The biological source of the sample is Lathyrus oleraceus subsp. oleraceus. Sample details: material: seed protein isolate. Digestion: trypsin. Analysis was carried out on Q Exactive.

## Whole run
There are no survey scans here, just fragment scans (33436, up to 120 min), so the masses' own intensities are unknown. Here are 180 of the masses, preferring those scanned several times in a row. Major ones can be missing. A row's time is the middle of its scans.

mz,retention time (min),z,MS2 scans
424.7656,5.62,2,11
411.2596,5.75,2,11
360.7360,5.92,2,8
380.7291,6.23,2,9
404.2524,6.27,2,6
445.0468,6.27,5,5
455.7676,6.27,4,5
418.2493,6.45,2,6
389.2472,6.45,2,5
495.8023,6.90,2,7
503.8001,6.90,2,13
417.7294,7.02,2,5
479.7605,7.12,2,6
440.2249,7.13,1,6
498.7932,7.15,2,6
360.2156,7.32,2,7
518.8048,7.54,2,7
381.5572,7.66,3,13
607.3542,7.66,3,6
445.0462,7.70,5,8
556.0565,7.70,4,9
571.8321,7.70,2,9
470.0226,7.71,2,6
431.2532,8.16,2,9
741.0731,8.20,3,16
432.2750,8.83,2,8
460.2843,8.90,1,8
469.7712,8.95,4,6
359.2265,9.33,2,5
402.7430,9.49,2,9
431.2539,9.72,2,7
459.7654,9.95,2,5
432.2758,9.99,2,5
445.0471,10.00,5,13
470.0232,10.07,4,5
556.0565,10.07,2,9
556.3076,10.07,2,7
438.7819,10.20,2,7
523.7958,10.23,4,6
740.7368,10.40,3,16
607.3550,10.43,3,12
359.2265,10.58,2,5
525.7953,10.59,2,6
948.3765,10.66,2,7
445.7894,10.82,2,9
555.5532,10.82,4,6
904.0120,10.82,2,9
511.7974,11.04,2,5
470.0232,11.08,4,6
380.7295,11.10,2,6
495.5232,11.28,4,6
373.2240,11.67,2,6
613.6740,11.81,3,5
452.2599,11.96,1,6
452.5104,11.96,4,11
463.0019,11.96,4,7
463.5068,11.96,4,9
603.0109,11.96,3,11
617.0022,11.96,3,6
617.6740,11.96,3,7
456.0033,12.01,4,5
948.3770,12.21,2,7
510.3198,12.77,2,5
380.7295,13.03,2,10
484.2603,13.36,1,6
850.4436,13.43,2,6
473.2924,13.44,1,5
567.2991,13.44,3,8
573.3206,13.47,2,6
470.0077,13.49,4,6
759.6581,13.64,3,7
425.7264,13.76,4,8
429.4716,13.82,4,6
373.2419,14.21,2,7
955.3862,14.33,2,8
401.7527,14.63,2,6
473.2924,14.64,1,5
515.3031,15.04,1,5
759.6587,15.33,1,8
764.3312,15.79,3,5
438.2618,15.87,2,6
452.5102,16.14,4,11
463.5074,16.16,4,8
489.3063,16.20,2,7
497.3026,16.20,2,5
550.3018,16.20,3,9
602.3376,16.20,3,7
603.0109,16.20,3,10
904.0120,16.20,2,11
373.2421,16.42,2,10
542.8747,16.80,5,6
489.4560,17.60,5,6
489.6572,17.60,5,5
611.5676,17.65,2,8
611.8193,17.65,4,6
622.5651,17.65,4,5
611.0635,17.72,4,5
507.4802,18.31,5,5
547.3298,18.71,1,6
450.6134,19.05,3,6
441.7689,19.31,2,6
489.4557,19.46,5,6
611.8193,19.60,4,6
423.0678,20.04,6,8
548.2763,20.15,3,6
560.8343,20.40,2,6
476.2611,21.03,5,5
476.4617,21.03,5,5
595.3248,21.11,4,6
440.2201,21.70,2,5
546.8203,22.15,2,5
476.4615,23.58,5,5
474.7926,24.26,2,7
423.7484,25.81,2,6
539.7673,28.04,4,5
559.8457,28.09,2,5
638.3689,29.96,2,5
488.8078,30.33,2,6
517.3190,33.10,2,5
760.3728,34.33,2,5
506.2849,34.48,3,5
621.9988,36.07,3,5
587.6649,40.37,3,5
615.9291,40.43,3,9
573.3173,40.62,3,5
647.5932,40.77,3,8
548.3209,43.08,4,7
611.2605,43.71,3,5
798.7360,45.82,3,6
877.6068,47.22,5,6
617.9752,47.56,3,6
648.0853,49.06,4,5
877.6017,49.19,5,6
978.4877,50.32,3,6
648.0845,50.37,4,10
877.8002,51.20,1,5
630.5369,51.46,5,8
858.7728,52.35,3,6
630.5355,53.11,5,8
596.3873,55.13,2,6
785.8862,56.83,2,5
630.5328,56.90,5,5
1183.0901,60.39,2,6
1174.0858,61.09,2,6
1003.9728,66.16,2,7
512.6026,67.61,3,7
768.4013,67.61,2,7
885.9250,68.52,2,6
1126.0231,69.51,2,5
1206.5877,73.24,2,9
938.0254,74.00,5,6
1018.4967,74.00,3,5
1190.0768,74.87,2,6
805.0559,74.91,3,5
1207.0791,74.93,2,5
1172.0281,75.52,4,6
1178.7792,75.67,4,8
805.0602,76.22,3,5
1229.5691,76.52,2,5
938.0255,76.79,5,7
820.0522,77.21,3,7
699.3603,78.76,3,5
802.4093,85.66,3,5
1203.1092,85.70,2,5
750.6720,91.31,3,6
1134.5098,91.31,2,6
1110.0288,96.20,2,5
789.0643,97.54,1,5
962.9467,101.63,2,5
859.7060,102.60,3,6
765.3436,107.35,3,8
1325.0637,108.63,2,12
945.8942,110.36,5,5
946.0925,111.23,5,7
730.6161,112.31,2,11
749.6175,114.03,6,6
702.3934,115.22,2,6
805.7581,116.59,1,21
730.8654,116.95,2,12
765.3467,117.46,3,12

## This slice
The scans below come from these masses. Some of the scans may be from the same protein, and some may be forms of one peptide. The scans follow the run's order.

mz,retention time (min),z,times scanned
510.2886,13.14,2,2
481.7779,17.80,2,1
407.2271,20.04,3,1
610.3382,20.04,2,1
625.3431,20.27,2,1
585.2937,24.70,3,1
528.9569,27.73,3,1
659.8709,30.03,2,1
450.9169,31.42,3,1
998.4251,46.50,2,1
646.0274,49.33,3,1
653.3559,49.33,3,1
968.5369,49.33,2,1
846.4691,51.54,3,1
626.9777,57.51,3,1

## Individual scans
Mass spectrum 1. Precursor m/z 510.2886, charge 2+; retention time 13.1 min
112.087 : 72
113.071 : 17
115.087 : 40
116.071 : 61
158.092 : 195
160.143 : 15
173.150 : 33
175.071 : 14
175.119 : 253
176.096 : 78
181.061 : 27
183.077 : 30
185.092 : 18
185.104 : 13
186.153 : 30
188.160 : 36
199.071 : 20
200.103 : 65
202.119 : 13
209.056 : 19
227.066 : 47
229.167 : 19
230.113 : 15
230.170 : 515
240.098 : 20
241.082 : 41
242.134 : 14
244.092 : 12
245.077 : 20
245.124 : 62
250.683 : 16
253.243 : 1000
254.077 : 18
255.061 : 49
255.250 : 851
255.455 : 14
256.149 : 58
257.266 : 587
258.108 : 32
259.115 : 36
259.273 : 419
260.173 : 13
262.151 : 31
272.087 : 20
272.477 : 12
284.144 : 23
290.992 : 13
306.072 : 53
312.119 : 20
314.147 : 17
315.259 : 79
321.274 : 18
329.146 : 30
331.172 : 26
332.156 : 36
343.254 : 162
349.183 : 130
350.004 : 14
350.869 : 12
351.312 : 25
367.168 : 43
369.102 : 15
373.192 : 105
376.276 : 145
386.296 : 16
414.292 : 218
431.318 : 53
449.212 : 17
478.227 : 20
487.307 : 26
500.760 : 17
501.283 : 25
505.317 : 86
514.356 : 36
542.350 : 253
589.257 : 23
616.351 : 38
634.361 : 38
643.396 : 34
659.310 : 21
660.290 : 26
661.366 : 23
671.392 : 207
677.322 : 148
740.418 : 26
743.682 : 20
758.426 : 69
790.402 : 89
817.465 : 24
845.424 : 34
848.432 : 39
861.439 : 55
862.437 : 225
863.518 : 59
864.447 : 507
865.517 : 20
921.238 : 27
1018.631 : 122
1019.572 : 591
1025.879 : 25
Proposed sequence: [TMT6plex]-LAQESSR
How sure: almost certain
Source protein: a variant or close relative of Histone H2B (KIW84_052169, A0A9D4WP72)
Peak identities: 175.119 [y1] | 262.151 [y2] | 349.183 [y3] | 478.227 [y4] | 677.322 [y6] | 343.254 [b1] | 414.292 [b2] | 542.350 [b3] | 671.392 [b4] | 758.426 [b5] | 158.092 [y1-NH3] | 245.124 [y2-NH3] | 331.172 [y3-H2O] | 332.156 [y3-NH3] | 589.257 [y5-NH3] | 659.310 [y6-H2O] | 660.290 [y6-NH3] | 740.418 [b5-H2O] | 315.259 [a1] | 386.296 [a2] | 514.356 [a3] | 643.396 [a4] | 501.283 [parent-H2O(2+)] | 1019.572 [parent] | 329.146 [AQE internal] | 112.087 [imm. R-NH3] | 230.170 [cleaved tag]

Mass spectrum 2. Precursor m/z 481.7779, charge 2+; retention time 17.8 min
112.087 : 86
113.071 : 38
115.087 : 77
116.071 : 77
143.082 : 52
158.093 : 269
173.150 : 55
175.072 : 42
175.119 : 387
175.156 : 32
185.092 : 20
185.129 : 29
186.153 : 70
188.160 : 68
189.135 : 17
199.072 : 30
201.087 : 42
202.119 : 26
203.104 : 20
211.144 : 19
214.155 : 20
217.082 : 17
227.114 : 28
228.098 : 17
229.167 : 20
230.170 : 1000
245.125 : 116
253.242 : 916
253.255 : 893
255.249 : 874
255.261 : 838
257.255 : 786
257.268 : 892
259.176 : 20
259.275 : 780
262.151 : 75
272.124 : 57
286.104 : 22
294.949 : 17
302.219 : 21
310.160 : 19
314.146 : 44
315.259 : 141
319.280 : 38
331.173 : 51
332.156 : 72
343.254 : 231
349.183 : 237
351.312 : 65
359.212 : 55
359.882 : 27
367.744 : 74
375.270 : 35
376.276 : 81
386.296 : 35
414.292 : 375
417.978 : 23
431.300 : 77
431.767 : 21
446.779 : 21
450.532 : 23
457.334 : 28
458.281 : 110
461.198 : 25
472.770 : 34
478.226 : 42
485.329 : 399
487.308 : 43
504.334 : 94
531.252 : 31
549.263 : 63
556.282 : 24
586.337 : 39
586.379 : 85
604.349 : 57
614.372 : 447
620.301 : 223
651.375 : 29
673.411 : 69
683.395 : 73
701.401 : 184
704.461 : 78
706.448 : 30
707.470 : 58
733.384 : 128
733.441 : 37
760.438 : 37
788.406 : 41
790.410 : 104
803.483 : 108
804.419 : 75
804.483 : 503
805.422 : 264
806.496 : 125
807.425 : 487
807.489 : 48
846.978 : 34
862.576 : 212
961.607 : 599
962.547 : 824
Proposed sequence: [TMT6plex]-LAAESSR
How sure: almost certain
Source protein: Histone H2B (KIW84_052169, A0A9D4WP72)
Peak identities: 175.119 [y1] | 262.151 [y2] | 349.183 [y3] | 478.226 [y4] | 549.263 [y5] | 620.301 [y6] | 343.254 [b1] | 414.292 [b2] | 485.329 [b3] | 614.372 [b4] | 701.401 [b5] | 158.093 [y1-NH3] | 245.125 [y2-NH3] | 331.173 [y3-H2O] | 332.156 [y3-NH3] | 461.198 [y4-NH3] | 531.252 [y5-H2O] | 683.395 [b5-H2O] | 315.259 [a1] | 386.296 [a2] | 457.334 [a3] | 586.379 [a4] | 673.411 [a5] | 472.770 [parent-H2O(2+)] | 962.547 [parent] | 272.124 [AAE internal] | 112.087 [imm. R-NH3] | 230.170 [cleaved tag]

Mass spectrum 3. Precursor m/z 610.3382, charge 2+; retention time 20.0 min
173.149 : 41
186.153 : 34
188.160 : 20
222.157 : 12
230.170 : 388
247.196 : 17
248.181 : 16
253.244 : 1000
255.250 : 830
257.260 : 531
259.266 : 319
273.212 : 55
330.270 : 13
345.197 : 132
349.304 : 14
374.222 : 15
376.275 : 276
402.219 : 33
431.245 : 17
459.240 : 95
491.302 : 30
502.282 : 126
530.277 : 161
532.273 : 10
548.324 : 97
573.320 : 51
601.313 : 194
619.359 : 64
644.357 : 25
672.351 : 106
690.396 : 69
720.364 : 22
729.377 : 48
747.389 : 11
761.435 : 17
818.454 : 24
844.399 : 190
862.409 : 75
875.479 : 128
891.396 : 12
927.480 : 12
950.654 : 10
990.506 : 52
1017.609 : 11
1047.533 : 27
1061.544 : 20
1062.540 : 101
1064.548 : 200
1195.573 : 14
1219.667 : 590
Proposed sequence: [TMT6plex]-DGGAAAGDK[TMT6plex]
How sure: almost certain
Source protein: Histone H2B (KIW84_052169, A0A9D4WP72)
Peak identities: 376.275 [y1] | 491.302 [y2] | 548.324 [y3] | 619.359 [y4] | 690.396 [y5] | 761.435 [y6] | 818.454 [y7] | 875.479 [y8] | 345.197 [b1] | 402.219 [b2] | 459.240 [b3] | 530.277 [b4] | 601.313 [b5] | 672.351 [b6] | 729.377 [b7] | 844.399 [b8] | 374.222 [a2] | 431.245 [a3] | 502.282 [a4] | 573.320 [a5] | 644.357 [a6] | 1219.667 [parent] | 230.170 [cleaved tag]

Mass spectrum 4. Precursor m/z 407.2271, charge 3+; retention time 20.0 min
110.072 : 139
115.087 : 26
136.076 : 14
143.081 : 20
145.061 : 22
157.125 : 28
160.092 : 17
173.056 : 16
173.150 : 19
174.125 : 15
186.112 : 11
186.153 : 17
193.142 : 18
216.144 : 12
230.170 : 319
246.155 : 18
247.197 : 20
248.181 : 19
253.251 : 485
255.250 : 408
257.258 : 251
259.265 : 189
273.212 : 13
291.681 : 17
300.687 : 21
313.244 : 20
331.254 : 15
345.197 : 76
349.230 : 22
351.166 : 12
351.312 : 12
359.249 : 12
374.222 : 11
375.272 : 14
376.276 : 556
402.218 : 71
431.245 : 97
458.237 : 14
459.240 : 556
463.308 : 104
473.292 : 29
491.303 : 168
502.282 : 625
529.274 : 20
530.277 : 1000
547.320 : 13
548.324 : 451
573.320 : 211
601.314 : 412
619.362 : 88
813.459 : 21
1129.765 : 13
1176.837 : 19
The same neutral mass as scan 3, in a different charge state and at about the same time. The peaks in common include that scan's b2, b3, b4, b5, y1, y2, y3 and y4.
Proposed sequence: [TMT6plex]-DGGAAAGDK[TMT6plex]
How sure: almost certain
Source protein: Histone H2B (KIW84_052169, A0A9D4WP72)
Peak identities: 376.276 [y1] | 491.303 [y2] | 246.155 [y2(2+)] | 548.324 [y3] | 619.362 [y4] | 345.197 [b1] | 402.218 [b2] | 459.240 [b3] | 530.277 [b4] | 601.314 [b5] | 359.249 [y1-NH3] | 473.292 [y2-H2O] | 374.222 [a2] | 431.245 [a3] | 502.282 [a4] | 573.320 [a5] | 115.087 [AA-CO internal] | 143.081 [AA internal] | 145.061 [GD-CO internal] | 173.056 [GD internal] | 230.170 [cleaved tag]

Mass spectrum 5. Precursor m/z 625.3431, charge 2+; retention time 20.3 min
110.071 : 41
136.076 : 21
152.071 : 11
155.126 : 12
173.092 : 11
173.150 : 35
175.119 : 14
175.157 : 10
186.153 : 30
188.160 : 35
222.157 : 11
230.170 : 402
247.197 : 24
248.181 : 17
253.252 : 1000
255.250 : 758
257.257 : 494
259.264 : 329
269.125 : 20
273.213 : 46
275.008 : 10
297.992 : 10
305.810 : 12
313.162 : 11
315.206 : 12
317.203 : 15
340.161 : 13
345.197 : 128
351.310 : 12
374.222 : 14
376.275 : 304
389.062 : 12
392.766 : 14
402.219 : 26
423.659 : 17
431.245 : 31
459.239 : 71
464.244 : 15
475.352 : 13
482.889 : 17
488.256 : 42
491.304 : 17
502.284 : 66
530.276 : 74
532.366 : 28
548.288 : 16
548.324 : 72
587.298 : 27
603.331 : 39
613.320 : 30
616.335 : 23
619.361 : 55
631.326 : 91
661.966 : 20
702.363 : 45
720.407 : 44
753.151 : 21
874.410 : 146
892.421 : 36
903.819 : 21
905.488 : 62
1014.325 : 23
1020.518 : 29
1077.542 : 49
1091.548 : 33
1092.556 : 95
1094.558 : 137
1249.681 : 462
Proposed sequence: [TMT6plex]-DGGATAGDK[TMT6plex]
How sure: almost certain
Source protein: a variant or close relative of Histone H2B (KIW84_052169, A0A9D4WP72)
Peak identities: 376.275 [y1] | 491.304 [y2] | 548.324 [y3] | 619.361 [y4] | 720.407 [y5] | 905.488 [y8] | 345.197 [b1] | 402.219 [b2] | 459.239 [b3] | 530.276 [b4] | 631.326 [b5] | 702.363 [b6] | 874.410 [b8] | 613.320 [b5-H2O] | 317.203 [a1] | 374.222 [a2] | 431.245 [a3] | 502.284 [a4] | 603.331 [a5] | 616.335 [parent-H2O(2+)] | 1249.681 [parent] | 230.170 [cleaved tag]

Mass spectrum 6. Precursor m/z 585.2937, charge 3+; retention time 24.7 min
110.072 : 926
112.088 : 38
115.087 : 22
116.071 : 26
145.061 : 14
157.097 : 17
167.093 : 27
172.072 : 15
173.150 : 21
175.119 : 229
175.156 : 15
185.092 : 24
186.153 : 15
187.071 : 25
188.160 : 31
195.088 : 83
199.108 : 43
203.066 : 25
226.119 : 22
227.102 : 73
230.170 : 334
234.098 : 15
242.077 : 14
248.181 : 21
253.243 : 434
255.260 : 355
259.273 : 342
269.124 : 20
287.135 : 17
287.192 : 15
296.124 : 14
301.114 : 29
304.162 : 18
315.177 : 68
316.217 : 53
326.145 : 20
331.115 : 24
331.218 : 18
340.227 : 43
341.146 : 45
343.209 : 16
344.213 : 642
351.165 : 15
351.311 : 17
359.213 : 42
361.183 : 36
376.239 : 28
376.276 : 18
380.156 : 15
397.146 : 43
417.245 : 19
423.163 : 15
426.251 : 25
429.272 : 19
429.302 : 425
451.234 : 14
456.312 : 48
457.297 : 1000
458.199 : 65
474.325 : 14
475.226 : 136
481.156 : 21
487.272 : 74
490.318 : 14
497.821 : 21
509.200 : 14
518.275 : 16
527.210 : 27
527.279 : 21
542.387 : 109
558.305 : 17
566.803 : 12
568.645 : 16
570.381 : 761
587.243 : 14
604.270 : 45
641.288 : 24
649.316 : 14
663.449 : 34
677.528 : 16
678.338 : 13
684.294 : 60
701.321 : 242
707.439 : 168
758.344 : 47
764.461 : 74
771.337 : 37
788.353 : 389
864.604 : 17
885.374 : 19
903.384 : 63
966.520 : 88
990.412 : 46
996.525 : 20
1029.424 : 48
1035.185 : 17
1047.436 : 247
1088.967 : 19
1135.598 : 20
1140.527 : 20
Proposed sequence: [TMT6plex]-NIIHGSDSPENGER
How sure: almost certain
Source protein: Nucleoside diphosphate kinase 2, chloroplastic (NDPK2, P47923)
Peak identities: 175.119 [y1] | 304.162 [y2] | 361.183 [y3] | 475.226 [y4] | 604.270 [y5] | 701.321 [y6] | 351.165 [y6(2+)] | 788.353 [y7] | 903.384 [y8] | 990.412 [y9] | 1047.436 [y10] | 344.213 [b1] | 457.297 [b2] | 570.381 [b3] | 707.439 [b4] | 764.461 [b5] | 426.251 [b6(2+)] | 966.520 [b7] | 527.279 [b8(2+)] | 287.135 [y2-NH3] | 458.199 [y4-NH3] | 587.243 [y5-NH3] | 684.294 [y6-NH3] | 885.374 [y8-H2O] | 1029.424 [y10-H2O] | 417.245 [b6-H2O(2+)] | 518.275 [b8-H2O(2+)] | 566.803 [b9-H2O(2+)] | 316.217 [a1] | 429.302 [a2] | 542.387 [a3] | 145.061 [GS internal] | 157.097 [SP-CO internal] | 167.093 [HG-CO internal] | 172.072 [NG internal] | 185.092 [SP internal] | 187.071 [GE internal] | 195.088 [HG internal] | 199.108 [PE-CO internal] | 203.066 [SD internal] | 227.102 [PE internal] | 301.114 [ENG internal] | 341.146 [PEN internal] | 397.146 [HGSD internal] | 527.210 [PENGE internal] | 110.072 [imm. H] | 112.088 [imm. R-NH3] | 230.170 [cleaved tag]

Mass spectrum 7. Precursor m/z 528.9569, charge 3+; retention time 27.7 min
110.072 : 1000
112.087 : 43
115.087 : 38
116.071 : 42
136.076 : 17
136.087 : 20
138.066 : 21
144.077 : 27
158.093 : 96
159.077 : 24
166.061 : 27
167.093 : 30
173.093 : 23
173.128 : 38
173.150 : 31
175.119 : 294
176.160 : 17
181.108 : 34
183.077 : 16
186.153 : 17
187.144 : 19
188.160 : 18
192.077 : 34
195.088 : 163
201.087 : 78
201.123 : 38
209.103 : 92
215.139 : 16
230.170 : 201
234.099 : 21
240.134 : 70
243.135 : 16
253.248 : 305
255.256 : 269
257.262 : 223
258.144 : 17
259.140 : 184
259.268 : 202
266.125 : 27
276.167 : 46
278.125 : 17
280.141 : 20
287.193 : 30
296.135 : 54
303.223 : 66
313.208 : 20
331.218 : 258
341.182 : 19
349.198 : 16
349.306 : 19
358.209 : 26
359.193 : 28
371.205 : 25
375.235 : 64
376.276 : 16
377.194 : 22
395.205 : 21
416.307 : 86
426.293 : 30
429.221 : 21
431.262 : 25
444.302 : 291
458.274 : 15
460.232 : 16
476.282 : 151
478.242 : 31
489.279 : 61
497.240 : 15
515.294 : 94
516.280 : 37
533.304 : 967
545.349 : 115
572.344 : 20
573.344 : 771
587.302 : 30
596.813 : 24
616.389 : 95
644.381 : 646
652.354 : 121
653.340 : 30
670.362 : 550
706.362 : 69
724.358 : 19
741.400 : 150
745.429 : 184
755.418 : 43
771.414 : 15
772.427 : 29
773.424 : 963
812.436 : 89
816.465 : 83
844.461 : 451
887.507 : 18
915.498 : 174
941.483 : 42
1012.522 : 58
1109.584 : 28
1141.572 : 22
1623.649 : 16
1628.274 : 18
Proposed sequence: [TMT6plex]-TIEAEAAHGTVTR
How sure: more likely than not
Alternative assignments: [TMT6plex]-TLEAEAAHGTVTR, less likely
Source protein: Isocitrate dehydrogenase [NADP] (KIW84_021451, A0A9D4YBP9)
Peak identities (top candidate): 175.119 [y1] | 276.167 [y2] | 375.235 [y3] | 476.282 [y4] | 533.304 [y5] | 670.362 [y6] | 741.400 [y7] | 371.205 [y7(2+)] | 812.436 [y8] | 941.483 [y9] | 1012.522 [y10] | 331.218 [b1] | 444.302 [b2] | 573.344 [b3] | 644.381 [b4] | 773.424 [b5] | 844.461 [b6] | 915.498 [b7] | 1109.584 [b9] | 158.093 [y1-NH3] | 259.140 [y2-NH3] | 358.209 [y3-NH3] | 458.274 [y4-H2O] | 515.294 [y5-H2O] | 516.280 [y5-NH3] | 652.354 [y6-H2O] | 653.340 [y6-NH3] | 426.293 [b2-H2O] | 755.418 [b5-H2O] | 596.813 [b10-H2O(2+)] | 303.223 [a1] | 416.307 [a2] | 545.349 [a3] | 616.389 [a4] | 745.429 [a5] | 816.465 [a6] | 887.507 [a7] | 159.077 [GT internal] | 167.093 [HG-CO internal] | 173.093 [EA-CO internal] | 173.128 [TV-CO internal] | 181.108 [AH-CO internal] | 183.077 [EA-H2O internal] | 195.088 [HG internal] | 201.087 [EA internal] | 201.123 [TV internal] | 209.103 [AH internal] | 215.139 [IE-CO internal] | 240.134 [GTV-H2O internal] | 243.135 [IE internal] | 258.144 [GTV internal] | 266.125 [AHG internal] | 278.125 [HGT-H2O internal] | 280.141 [AAH internal] | 296.135 [HGT internal] | 359.193 [GTVT internal] | 395.205 [HGTV internal] | 110.072 [imm. H] | 112.087 [imm. R-NH3] | 230.170 [cleaved tag]

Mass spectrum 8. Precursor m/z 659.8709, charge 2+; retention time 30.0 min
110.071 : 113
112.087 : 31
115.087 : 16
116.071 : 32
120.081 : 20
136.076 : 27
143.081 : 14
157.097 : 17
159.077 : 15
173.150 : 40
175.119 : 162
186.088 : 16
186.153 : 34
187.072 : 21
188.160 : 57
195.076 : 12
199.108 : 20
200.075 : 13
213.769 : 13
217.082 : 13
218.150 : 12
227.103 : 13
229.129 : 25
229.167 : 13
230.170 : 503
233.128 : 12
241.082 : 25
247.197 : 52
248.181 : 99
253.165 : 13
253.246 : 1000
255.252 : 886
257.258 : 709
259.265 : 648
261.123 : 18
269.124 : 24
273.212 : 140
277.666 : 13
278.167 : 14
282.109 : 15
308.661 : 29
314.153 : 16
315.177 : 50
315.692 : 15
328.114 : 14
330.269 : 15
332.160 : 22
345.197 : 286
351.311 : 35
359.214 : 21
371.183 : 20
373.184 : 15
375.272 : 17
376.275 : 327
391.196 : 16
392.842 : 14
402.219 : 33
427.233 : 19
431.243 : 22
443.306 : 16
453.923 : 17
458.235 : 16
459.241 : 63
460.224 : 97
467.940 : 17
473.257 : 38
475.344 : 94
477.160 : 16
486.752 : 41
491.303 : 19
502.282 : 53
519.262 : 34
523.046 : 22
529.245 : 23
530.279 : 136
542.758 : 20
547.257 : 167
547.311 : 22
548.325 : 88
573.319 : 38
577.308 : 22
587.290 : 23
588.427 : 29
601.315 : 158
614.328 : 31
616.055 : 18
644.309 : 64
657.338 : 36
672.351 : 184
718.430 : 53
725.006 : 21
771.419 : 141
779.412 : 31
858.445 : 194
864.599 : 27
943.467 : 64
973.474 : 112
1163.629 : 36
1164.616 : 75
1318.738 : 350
Proposed sequence: [TMT6plex]-DGGAAAVGDK[TMT6plex]
How sure: almost certain
Source protein: a variant or close relative of Histone H2B (KIW84_052169, A0A9D4WP72)
Peak identities: 376.275 [y1] | 491.303 [y2] | 548.325 [y3] | 718.430 [y5] | 345.197 [b1] | 402.219 [b2] | 459.241 [b3] | 530.279 [b4] | 601.315 [b5] | 672.351 [b6] | 771.419 [b7] | 943.467 [b9] | 431.243 [a3] | 502.282 [a4] | 573.319 [a5] | 1318.738 [parent] | 230.170 [cleaved tag]

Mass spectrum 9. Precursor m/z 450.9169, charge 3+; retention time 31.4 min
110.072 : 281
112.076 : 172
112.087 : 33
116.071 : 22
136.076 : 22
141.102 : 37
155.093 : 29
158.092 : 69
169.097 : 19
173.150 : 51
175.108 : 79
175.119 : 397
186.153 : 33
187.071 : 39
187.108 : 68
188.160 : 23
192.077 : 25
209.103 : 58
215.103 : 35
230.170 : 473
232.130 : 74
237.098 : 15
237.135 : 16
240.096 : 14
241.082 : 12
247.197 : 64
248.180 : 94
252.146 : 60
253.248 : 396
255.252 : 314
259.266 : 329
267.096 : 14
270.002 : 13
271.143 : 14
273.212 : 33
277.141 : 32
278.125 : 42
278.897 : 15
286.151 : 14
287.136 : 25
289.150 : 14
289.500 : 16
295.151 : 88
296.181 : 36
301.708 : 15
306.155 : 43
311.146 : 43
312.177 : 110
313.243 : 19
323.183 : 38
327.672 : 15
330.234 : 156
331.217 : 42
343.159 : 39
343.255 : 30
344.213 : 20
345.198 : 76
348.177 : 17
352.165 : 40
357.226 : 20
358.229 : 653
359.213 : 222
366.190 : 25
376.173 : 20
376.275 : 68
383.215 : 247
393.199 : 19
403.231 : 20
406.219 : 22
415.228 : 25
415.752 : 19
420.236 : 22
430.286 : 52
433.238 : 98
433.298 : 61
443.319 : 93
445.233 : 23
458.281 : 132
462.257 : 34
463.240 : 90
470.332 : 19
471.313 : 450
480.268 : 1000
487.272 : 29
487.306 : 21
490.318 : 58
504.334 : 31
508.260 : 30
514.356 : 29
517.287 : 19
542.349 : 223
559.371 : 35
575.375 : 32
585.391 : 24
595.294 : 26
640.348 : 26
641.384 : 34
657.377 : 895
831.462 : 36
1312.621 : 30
Proposed sequence: [TMT6plex]-QLADVDPAHR
How sure: almost certain
Source protein: RRM domain-containing protein (KIW84_020694, A0A9D5B7N8)
Peak identities: 175.119 [y1] | 312.177 [y2] | 383.215 [y3] | 480.268 [y4] | 595.294 [y5] | 358.229 [b1] | 471.313 [b2] | 542.349 [b3] | 657.377 [b4] | 158.092 [y1-NH3] | 295.151 [y2-NH3] | 366.190 [y3-NH3] | 462.257 [y4-H2O] | 463.240 [y4-NH3] | 640.348 [b4-NH3] | 330.234 [a1] | 443.319 [a2] | 514.356 [a3] | 141.102 [PA-CO internal] | 169.097 [PA internal] | 187.071 [AD internal] | 187.108 [DV-CO internal] | 209.103 [AH internal] | 215.103 [DV internal] | 306.155 [PAH internal] | 110.072 [imm. H] | 112.087 [imm. R-NH3] | 230.170 [cleaved tag]

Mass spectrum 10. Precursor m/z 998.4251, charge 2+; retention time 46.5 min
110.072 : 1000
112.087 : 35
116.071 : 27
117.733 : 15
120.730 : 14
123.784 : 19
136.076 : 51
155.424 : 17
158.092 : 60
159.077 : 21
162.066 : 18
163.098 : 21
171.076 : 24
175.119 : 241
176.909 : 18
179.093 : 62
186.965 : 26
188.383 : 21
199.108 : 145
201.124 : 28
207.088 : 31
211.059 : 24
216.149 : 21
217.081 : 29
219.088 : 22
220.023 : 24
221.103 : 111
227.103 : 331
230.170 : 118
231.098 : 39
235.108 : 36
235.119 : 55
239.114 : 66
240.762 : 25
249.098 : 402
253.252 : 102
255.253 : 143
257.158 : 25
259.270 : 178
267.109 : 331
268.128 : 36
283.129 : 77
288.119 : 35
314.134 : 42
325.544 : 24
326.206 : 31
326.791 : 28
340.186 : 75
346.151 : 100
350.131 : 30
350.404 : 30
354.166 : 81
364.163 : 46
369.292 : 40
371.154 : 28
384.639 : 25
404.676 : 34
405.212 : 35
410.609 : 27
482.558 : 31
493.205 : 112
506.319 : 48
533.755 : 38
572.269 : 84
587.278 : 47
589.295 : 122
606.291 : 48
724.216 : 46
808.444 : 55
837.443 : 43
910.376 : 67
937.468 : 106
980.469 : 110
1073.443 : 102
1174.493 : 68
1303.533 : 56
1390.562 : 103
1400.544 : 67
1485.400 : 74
Proposed sequence: [+42.0106]-SHPELSETYAC[+45.9877]TPSTER
How sure: highly likely
Source protein: Actin-interacting protein 1-2 (KIW84_070124, A0A9D4VGM4)
Peak identities: 175.119 [y1] | 405.212 [y3] | 589.295 [y5] | 910.376 [y8] | 1073.443 [y9] | 1174.493 [y10] | 1303.533 [y11] | 1390.562 [y12] | 267.109 [b2] | 364.163 [b3] | 493.205 [b4] | 606.291 [b5] | 158.092 [y1-NH3] | 572.269 [y5-NH3] | 249.098 [b2-H2O] | 346.151 [b3-H2O] | 239.114 [a2] | 199.108 [TP internal] | 201.124 [LS internal] | 217.081 [SE internal] | 227.103 [PE internal] | 231.098 [ET internal] | 235.108 [YA internal] | 235.119 [HP internal] | 340.186 [PEL internal] | 110.072 [imm. H] | 112.087 [imm. R-NH3] | 136.076 [imm. Y]

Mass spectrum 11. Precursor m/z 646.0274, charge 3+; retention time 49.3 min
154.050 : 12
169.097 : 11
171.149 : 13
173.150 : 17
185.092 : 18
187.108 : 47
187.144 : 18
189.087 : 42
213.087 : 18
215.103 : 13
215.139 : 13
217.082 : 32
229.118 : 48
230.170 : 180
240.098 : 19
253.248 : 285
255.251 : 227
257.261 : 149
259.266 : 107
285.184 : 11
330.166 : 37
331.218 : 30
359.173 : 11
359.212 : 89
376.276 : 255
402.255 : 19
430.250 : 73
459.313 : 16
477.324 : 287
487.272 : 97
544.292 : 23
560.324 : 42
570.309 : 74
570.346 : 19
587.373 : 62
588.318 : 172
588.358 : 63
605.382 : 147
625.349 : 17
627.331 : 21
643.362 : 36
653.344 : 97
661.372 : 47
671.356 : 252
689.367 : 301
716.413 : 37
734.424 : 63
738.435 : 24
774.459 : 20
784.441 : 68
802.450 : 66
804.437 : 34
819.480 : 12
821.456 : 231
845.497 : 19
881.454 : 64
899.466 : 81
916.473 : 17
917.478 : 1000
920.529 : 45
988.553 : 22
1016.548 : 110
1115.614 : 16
Proposed sequence: [TMT6plex]-EAGTTLDVVSEQTK[TMT6plex]
How sure: almost certain
Source protein: Triose-phosphate isomerase (KIW84_057850, A0A9D5ANH2)
Peak identities: 376.276 [y1] | 477.324 [y2] | 605.382 [y3] | 734.424 [y4] | 821.456 [y5] | 920.529 [y6] | 359.212 [b1] | 430.250 [b2] | 487.272 [b3] | 588.318 [b4] | 689.367 [b5] | 802.450 [b6] | 917.478 [b7] | 1016.548 [b8] | 1115.614 [b9] | 459.313 [y2-H2O] | 587.373 [y3-H2O] | 588.358 [y3-NH3] | 716.413 [y4-H2O] | 804.437 [y5-NH3] | 570.309 [b4-H2O] | 671.356 [b5-H2O] | 784.441 [b6-H2O] | 899.466 [b7-H2O] | 331.218 [a1] | 402.255 [a2] | 560.324 [a4] | 661.372 [a5] | 774.459 [a6] | 988.553 [a8] | 169.097 [VS-H2O internal] | 187.108 [VS internal] | 187.144 [TL-CO internal] | 189.087 [SE-CO internal] | 215.103 [DV internal] | 215.139 [TL internal] | 217.082 [SE internal] | 229.118 [LD internal] | 330.166 [TLD internal] | 230.170 [cleaved tag]

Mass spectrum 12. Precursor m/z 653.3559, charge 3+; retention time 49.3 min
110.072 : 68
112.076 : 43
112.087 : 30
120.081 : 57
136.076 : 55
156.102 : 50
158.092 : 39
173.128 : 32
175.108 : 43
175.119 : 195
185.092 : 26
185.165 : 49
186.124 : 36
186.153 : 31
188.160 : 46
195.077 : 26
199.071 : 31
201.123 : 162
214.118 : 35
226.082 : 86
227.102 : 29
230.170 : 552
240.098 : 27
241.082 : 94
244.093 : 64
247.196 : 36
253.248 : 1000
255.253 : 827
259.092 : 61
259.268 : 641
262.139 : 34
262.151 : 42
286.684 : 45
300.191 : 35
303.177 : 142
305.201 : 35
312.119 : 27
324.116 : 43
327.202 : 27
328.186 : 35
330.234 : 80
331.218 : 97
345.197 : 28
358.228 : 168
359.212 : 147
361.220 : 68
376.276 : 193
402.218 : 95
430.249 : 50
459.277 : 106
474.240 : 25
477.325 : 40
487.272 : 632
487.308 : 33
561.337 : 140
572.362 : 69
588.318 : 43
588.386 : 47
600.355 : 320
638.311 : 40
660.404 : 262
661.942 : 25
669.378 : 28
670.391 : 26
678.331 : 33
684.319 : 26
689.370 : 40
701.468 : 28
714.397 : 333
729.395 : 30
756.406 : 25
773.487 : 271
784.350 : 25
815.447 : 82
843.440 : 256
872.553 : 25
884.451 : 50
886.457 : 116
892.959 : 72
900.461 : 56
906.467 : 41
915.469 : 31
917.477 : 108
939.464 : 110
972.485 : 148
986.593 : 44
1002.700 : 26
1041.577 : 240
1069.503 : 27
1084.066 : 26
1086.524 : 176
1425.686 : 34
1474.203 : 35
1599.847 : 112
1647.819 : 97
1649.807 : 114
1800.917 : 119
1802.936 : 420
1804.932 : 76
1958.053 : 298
Compared with scan 11, this peptide measures about 21.99 Da heavier. The peaks in common include that scan's b1, b2, b3, b4, b5, b7, y1 and y2. Moved by the same mass: scan 11's y4 to 756.406, y5 to 843.440.
Proposed sequence: [TMT6plex]-EAGTTLDVVSEQTK[TMT6plex] plus a sodium ion in place of a proton (+21.982 Da), site not determined
How sure: highly likely
Source protein: Triose-phosphate isomerase (KIW84_057850, A0A9D5ANH2)
Peak identities: 376.276 [y1] | 477.325 [y2] | 756.406 [y4] | 843.440 [y5] | 1041.577 [y7] | 1599.847 [y13] | 359.212 [b1] | 430.249 [b2] | 487.272 [b3] | 588.318 [b4] | 689.370 [b5] | 917.477 [b7] | 331.218 [a1] | 459.277 [a3] | 1958.053 [parent] | 230.170 [cleaved tag]

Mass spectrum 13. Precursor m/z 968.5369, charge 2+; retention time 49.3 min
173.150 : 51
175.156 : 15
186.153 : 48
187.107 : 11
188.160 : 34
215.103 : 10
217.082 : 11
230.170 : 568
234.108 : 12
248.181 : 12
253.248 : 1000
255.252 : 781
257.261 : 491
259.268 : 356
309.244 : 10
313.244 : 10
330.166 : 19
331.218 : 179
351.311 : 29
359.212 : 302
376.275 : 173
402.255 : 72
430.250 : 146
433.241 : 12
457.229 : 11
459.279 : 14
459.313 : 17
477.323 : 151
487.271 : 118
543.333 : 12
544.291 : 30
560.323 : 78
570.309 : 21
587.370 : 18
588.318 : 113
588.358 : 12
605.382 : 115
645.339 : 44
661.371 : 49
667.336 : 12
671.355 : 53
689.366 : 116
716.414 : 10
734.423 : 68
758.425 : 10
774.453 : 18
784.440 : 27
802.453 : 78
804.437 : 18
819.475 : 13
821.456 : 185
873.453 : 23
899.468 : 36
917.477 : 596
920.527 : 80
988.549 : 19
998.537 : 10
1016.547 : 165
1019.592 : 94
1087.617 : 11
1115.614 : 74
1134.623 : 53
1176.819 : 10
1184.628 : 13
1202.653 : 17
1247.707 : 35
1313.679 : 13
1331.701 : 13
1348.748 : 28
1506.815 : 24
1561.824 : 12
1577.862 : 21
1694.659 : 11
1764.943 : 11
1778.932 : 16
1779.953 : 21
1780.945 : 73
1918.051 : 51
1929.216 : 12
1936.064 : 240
The same neutral mass as scan 11, at another charge and at about the same time. Recurring here: scan 11's b8, b9, y1, y2, y3, y4, y5 and y6.
Proposed sequence: [TMT6plex]-EAGTTLDVVSEQTK[TMT6plex]
How sure: almost certain
Source protein: Triose-phosphate isomerase (KIW84_057850, A0A9D5ANH2)
Peak identities: 376.275 [y1] | 477.323 [y2] | 605.382 [y3] | 734.423 [y4] | 821.456 [y5] | 920.527 [y6] | 1019.592 [y7] | 1134.623 [y8] | 1247.707 [y9] | 1348.748 [y10] | 1506.815 [y12] | 1577.862 [y13] | 359.212 [b1] | 430.250 [b2] | 487.271 [b3] | 588.318 [b4] | 689.366 [b5] | 802.453 [b6] | 917.477 [b7] | 1016.547 [b8] | 1115.614 [b9] | 1202.653 [b10] | 1331.701 [b11] | 459.313 [y2-H2O] | 587.370 [y3-H2O] | 588.358 [y3-NH3] | 716.414 [y4-H2O] | 804.437 [y5-NH3] | 570.309 [b4-H2O] | 671.355 [b5-H2O] | 784.440 [b6-H2O] | 899.468 [b7-H2O] | 998.537 [b8-H2O] | 1184.628 [b10-H2O] | 1313.679 [b11-H2O] | 331.218 [a1] | 402.255 [a2] | 459.279 [a3] | 560.323 [a4] | 661.371 [a5] | 774.453 [a6] | 988.549 [a8] | 1087.617 [a9] | 1936.064 [parent] | 187.107 [VS internal] | 215.103 [DV internal] | 217.082 [SE internal] | 330.166 [TLD internal] | 230.170 [cleaved tag]

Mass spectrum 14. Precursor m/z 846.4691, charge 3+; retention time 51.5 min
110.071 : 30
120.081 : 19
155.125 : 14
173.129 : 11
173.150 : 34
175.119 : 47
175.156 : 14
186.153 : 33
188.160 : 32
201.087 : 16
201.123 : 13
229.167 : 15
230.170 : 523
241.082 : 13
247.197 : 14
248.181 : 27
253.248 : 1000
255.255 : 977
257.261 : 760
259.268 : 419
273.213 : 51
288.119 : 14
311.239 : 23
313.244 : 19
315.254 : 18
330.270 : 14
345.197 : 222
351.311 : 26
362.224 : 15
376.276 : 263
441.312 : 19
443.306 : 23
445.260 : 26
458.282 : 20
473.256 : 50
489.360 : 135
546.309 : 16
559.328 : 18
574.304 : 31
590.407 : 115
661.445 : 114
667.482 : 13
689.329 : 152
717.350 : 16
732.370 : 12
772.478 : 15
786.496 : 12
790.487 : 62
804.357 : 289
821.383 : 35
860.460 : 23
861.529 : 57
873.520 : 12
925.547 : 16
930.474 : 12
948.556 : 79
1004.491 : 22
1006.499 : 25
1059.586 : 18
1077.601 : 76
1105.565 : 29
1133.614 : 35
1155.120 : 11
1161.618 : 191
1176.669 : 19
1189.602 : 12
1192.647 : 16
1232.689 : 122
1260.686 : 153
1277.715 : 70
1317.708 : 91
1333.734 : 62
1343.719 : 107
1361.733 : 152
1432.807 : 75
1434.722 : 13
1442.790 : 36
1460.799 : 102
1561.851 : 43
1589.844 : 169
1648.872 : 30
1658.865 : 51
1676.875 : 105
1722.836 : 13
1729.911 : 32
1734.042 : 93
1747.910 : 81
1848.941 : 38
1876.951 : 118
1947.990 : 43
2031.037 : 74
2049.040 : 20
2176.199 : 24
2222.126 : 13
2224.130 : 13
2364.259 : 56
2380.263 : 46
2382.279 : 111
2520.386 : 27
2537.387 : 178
Proposed sequence: [TMT6plex]-DQTDDK[TMT6plex]VTVESAEATLK[TMT6plex]
How sure: almost certain
Source protein: Isocitrate dehydrogenase [NADP] (KIW84_021451, A0A9D4YBP9)
Peak identities: 376.276 [y1] | 489.360 [y2] | 590.407 [y3] | 661.445 [y4] | 790.487 [y5] | 861.529 [y6] | 948.556 [y7] | 1077.601 [y8] | 1176.669 [y9] | 1277.715 [y10] | 1734.042 [y12] | 345.197 [b1] | 473.256 [b2] | 574.304 [b3] | 689.329 [b4] | 804.357 [b5] | 1161.618 [b6] | 1260.686 [b7] | 1361.733 [b8] | 1460.799 [b9] | 1589.844 [b10] | 1676.875 [b11] | 1747.910 [b12] | 1876.951 [b13] | 1947.990 [b14] | 2049.040 [b15] | 772.478 [y5-H2O] | 1059.586 [y8-H2O] | 1343.719 [b8-H2O] | 1442.790 [b9-H2O] | 1658.865 [b11-H2O] | 1729.911 [b12-H2O] | 930.474 [b13-NH3(2+)] | 2031.037 [b15-H2O] | 445.260 [a2] | 546.309 [a3] | 1133.614 [a6] | 1232.689 [a7] | 1333.734 [a8] | 1432.807 [a9] | 1561.851 [a10] | 1648.872 [a11] | 2537.387 [parent] | 288.119 [ESA internal] | 230.170 [cleaved tag]

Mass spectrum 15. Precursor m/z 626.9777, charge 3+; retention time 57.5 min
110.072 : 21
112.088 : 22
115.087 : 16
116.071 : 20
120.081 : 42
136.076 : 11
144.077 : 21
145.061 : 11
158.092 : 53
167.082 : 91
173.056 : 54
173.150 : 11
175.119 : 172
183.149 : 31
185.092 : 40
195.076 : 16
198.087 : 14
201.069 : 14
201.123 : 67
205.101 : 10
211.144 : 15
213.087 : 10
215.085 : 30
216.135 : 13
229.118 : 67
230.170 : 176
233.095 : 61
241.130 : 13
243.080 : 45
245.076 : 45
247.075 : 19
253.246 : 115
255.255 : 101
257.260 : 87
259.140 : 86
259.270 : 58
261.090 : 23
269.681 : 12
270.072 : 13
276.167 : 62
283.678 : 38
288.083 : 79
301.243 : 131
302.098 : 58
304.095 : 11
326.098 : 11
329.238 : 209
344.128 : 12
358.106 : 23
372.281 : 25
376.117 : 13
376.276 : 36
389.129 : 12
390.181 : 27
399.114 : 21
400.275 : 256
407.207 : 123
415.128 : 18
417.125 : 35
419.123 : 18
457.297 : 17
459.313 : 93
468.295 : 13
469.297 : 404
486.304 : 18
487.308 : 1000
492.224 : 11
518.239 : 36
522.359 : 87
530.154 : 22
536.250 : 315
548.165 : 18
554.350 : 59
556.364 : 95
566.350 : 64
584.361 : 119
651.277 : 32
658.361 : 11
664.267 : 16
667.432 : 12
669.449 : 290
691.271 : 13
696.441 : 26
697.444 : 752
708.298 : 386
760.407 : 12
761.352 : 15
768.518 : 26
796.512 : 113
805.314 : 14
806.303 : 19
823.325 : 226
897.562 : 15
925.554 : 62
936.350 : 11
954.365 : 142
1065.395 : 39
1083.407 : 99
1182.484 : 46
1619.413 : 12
Proposed sequence: [TMT6plex]-VASPIVEMDGDEMTR
How sure: almost certain
Source protein: Isocitrate dehydrogenase [NADP] (KIW84_021451, A0A9D4YBP9)
Peak identities: 175.119 [y1] | 276.167 [y2] | 407.207 [y3] | 536.250 [y4] | 651.277 [y5] | 708.298 [y6] | 823.325 [y7] | 954.365 [y8] | 1083.407 [y9] | 1182.484 [y10] | 329.238 [b1] | 400.275 [b2] | 487.308 [b3] | 584.361 [b4] | 697.444 [b5] | 796.512 [b6] | 925.554 [b7] | 158.092 [y1-NH3] | 259.140 [y2-NH3] | 390.181 [y3-NH3] | 518.239 [y4-H2O] | 691.271 [y6-NH3] | 805.314 [y7-H2O] | 806.303 [y7-NH3] | 936.350 [y8-H2O] | 1065.395 [y9-H2O] | 469.297 [b3-H2O] | 566.350 [b4-H2O] | 301.243 [a1] | 372.281 [a2] | 459.313 [a3] | 556.364 [a4] | 669.449 [a5] | 768.518 [a6] | 897.562 [a7] | 145.061 [DG-CO internal] | 167.082 [SP-H2O internal] | 173.056 [DG internal] | 183.149 [PI-CO internal] | 185.092 [SP internal] | 201.123 [VE-CO internal] | 205.101 [MT-CO internal] | 211.144 [PI internal] | 215.085 [MT-H2O internal] | 229.118 [VE internal] | 233.095 [MT internal] | 243.080 [EM-H2O internal] | 245.076 [DE internal] | 247.075 [MD internal] | 261.090 [EM internal] | 288.083 [DGD internal] | 302.098 [GDE internal] | 304.095 [MDG internal] | 358.106 [EMD-H2O internal] | 376.117 [EMD internal] | 417.125 [DGDE internal] | 419.123 [MDGD internal] | 112.088 [imm. R-NH3] | 230.170 [cleaved tag]

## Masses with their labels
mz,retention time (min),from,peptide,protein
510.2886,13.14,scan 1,[TMT6plex]-LAQESSR,a variant or close relative of Histone H2B (A0A9D4WP72)
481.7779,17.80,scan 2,[TMT6plex]-LAAESSR,Histone H2B (A0A9D4WP72)
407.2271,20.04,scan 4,[TMT6plex]-DGGAAAGDK[TMT6plex],Histone H2B (A0A9D4WP72)
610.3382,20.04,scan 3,[TMT6plex]-DGGAAAGDK[TMT6plex],Histone H2B (A0A9D4WP72)
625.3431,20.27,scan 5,[TMT6plex]-DGGATAGDK[TMT6plex],a variant or close relative of Histone H2B (A0A9D4WP72)
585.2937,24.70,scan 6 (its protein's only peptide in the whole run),[TMT6plex]-NIIHGSDSPENGER,NDPK2 (rests on one peptide)
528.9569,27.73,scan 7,[TMT6plex]-TIEAEAAHGTVTR (I or L uncertain),Isocitrate dehydrogenase [NADP] (A0A9D4YBP9)
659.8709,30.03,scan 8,[TMT6plex]-DGGAAAVGDK[TMT6plex],a variant or close relative of Histone H2B (A0A9D4WP72)
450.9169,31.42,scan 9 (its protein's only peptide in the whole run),[TMT6plex]-QLADVDPAHR,RRM domain-containing protein (A0A9D5B7N8) (rests on one peptide)
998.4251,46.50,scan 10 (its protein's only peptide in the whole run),[+42.0106]-SHPELSETYAC[+45.9877]TPSTER,Actin-interacting protein 1-2 (A0A9D4VGM4) (rests on one peptide)
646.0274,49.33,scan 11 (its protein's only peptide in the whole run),[TMT6plex]-EAGTTLDVVSEQTK[TMT6plex],Triose-phosphate isomerase (A0A9D5ANH2) (rests on one peptide)
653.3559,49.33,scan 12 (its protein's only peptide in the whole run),[TMT6plex]-EAGTTLDVVSEQTK[TMT6plex] with a sodium ion in place of a proton (+21.982 Da) (unlocalised),Triose-phosphate isomerase (A0A9D5ANH2) (rests on one peptide)
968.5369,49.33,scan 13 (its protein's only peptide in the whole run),[TMT6plex]-EAGTTLDVVSEQTK[TMT6plex],Triose-phosphate isomerase (A0A9D5ANH2) (rests on one peptide)
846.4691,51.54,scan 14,[TMT6plex]-DQTDDK[TMT6plex]VTVESAEATLK[TMT6plex],Isocitrate dehydrogenase [NADP] (A0A9D4YBP9)
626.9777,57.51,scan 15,[TMT6plex]-VASPIVEMDGDEMTR,Isocitrate dehydrogenase [NADP] (A0A9D4YBP9)

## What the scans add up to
- Scans 1, 2, 3, 4, 5 and 8: 5 peptides of Histone H2B (KIW84_052169, A0A9D4WP72) or of its close relatives.
- Scans 7, 14 and 15: 3 peptides of Isocitrate dehydrogenase [NADP] (KIW84_021451, A0A9D4YBP9). These scans cover residues 8-22, 52-68 and 304-316 of its 412 residues.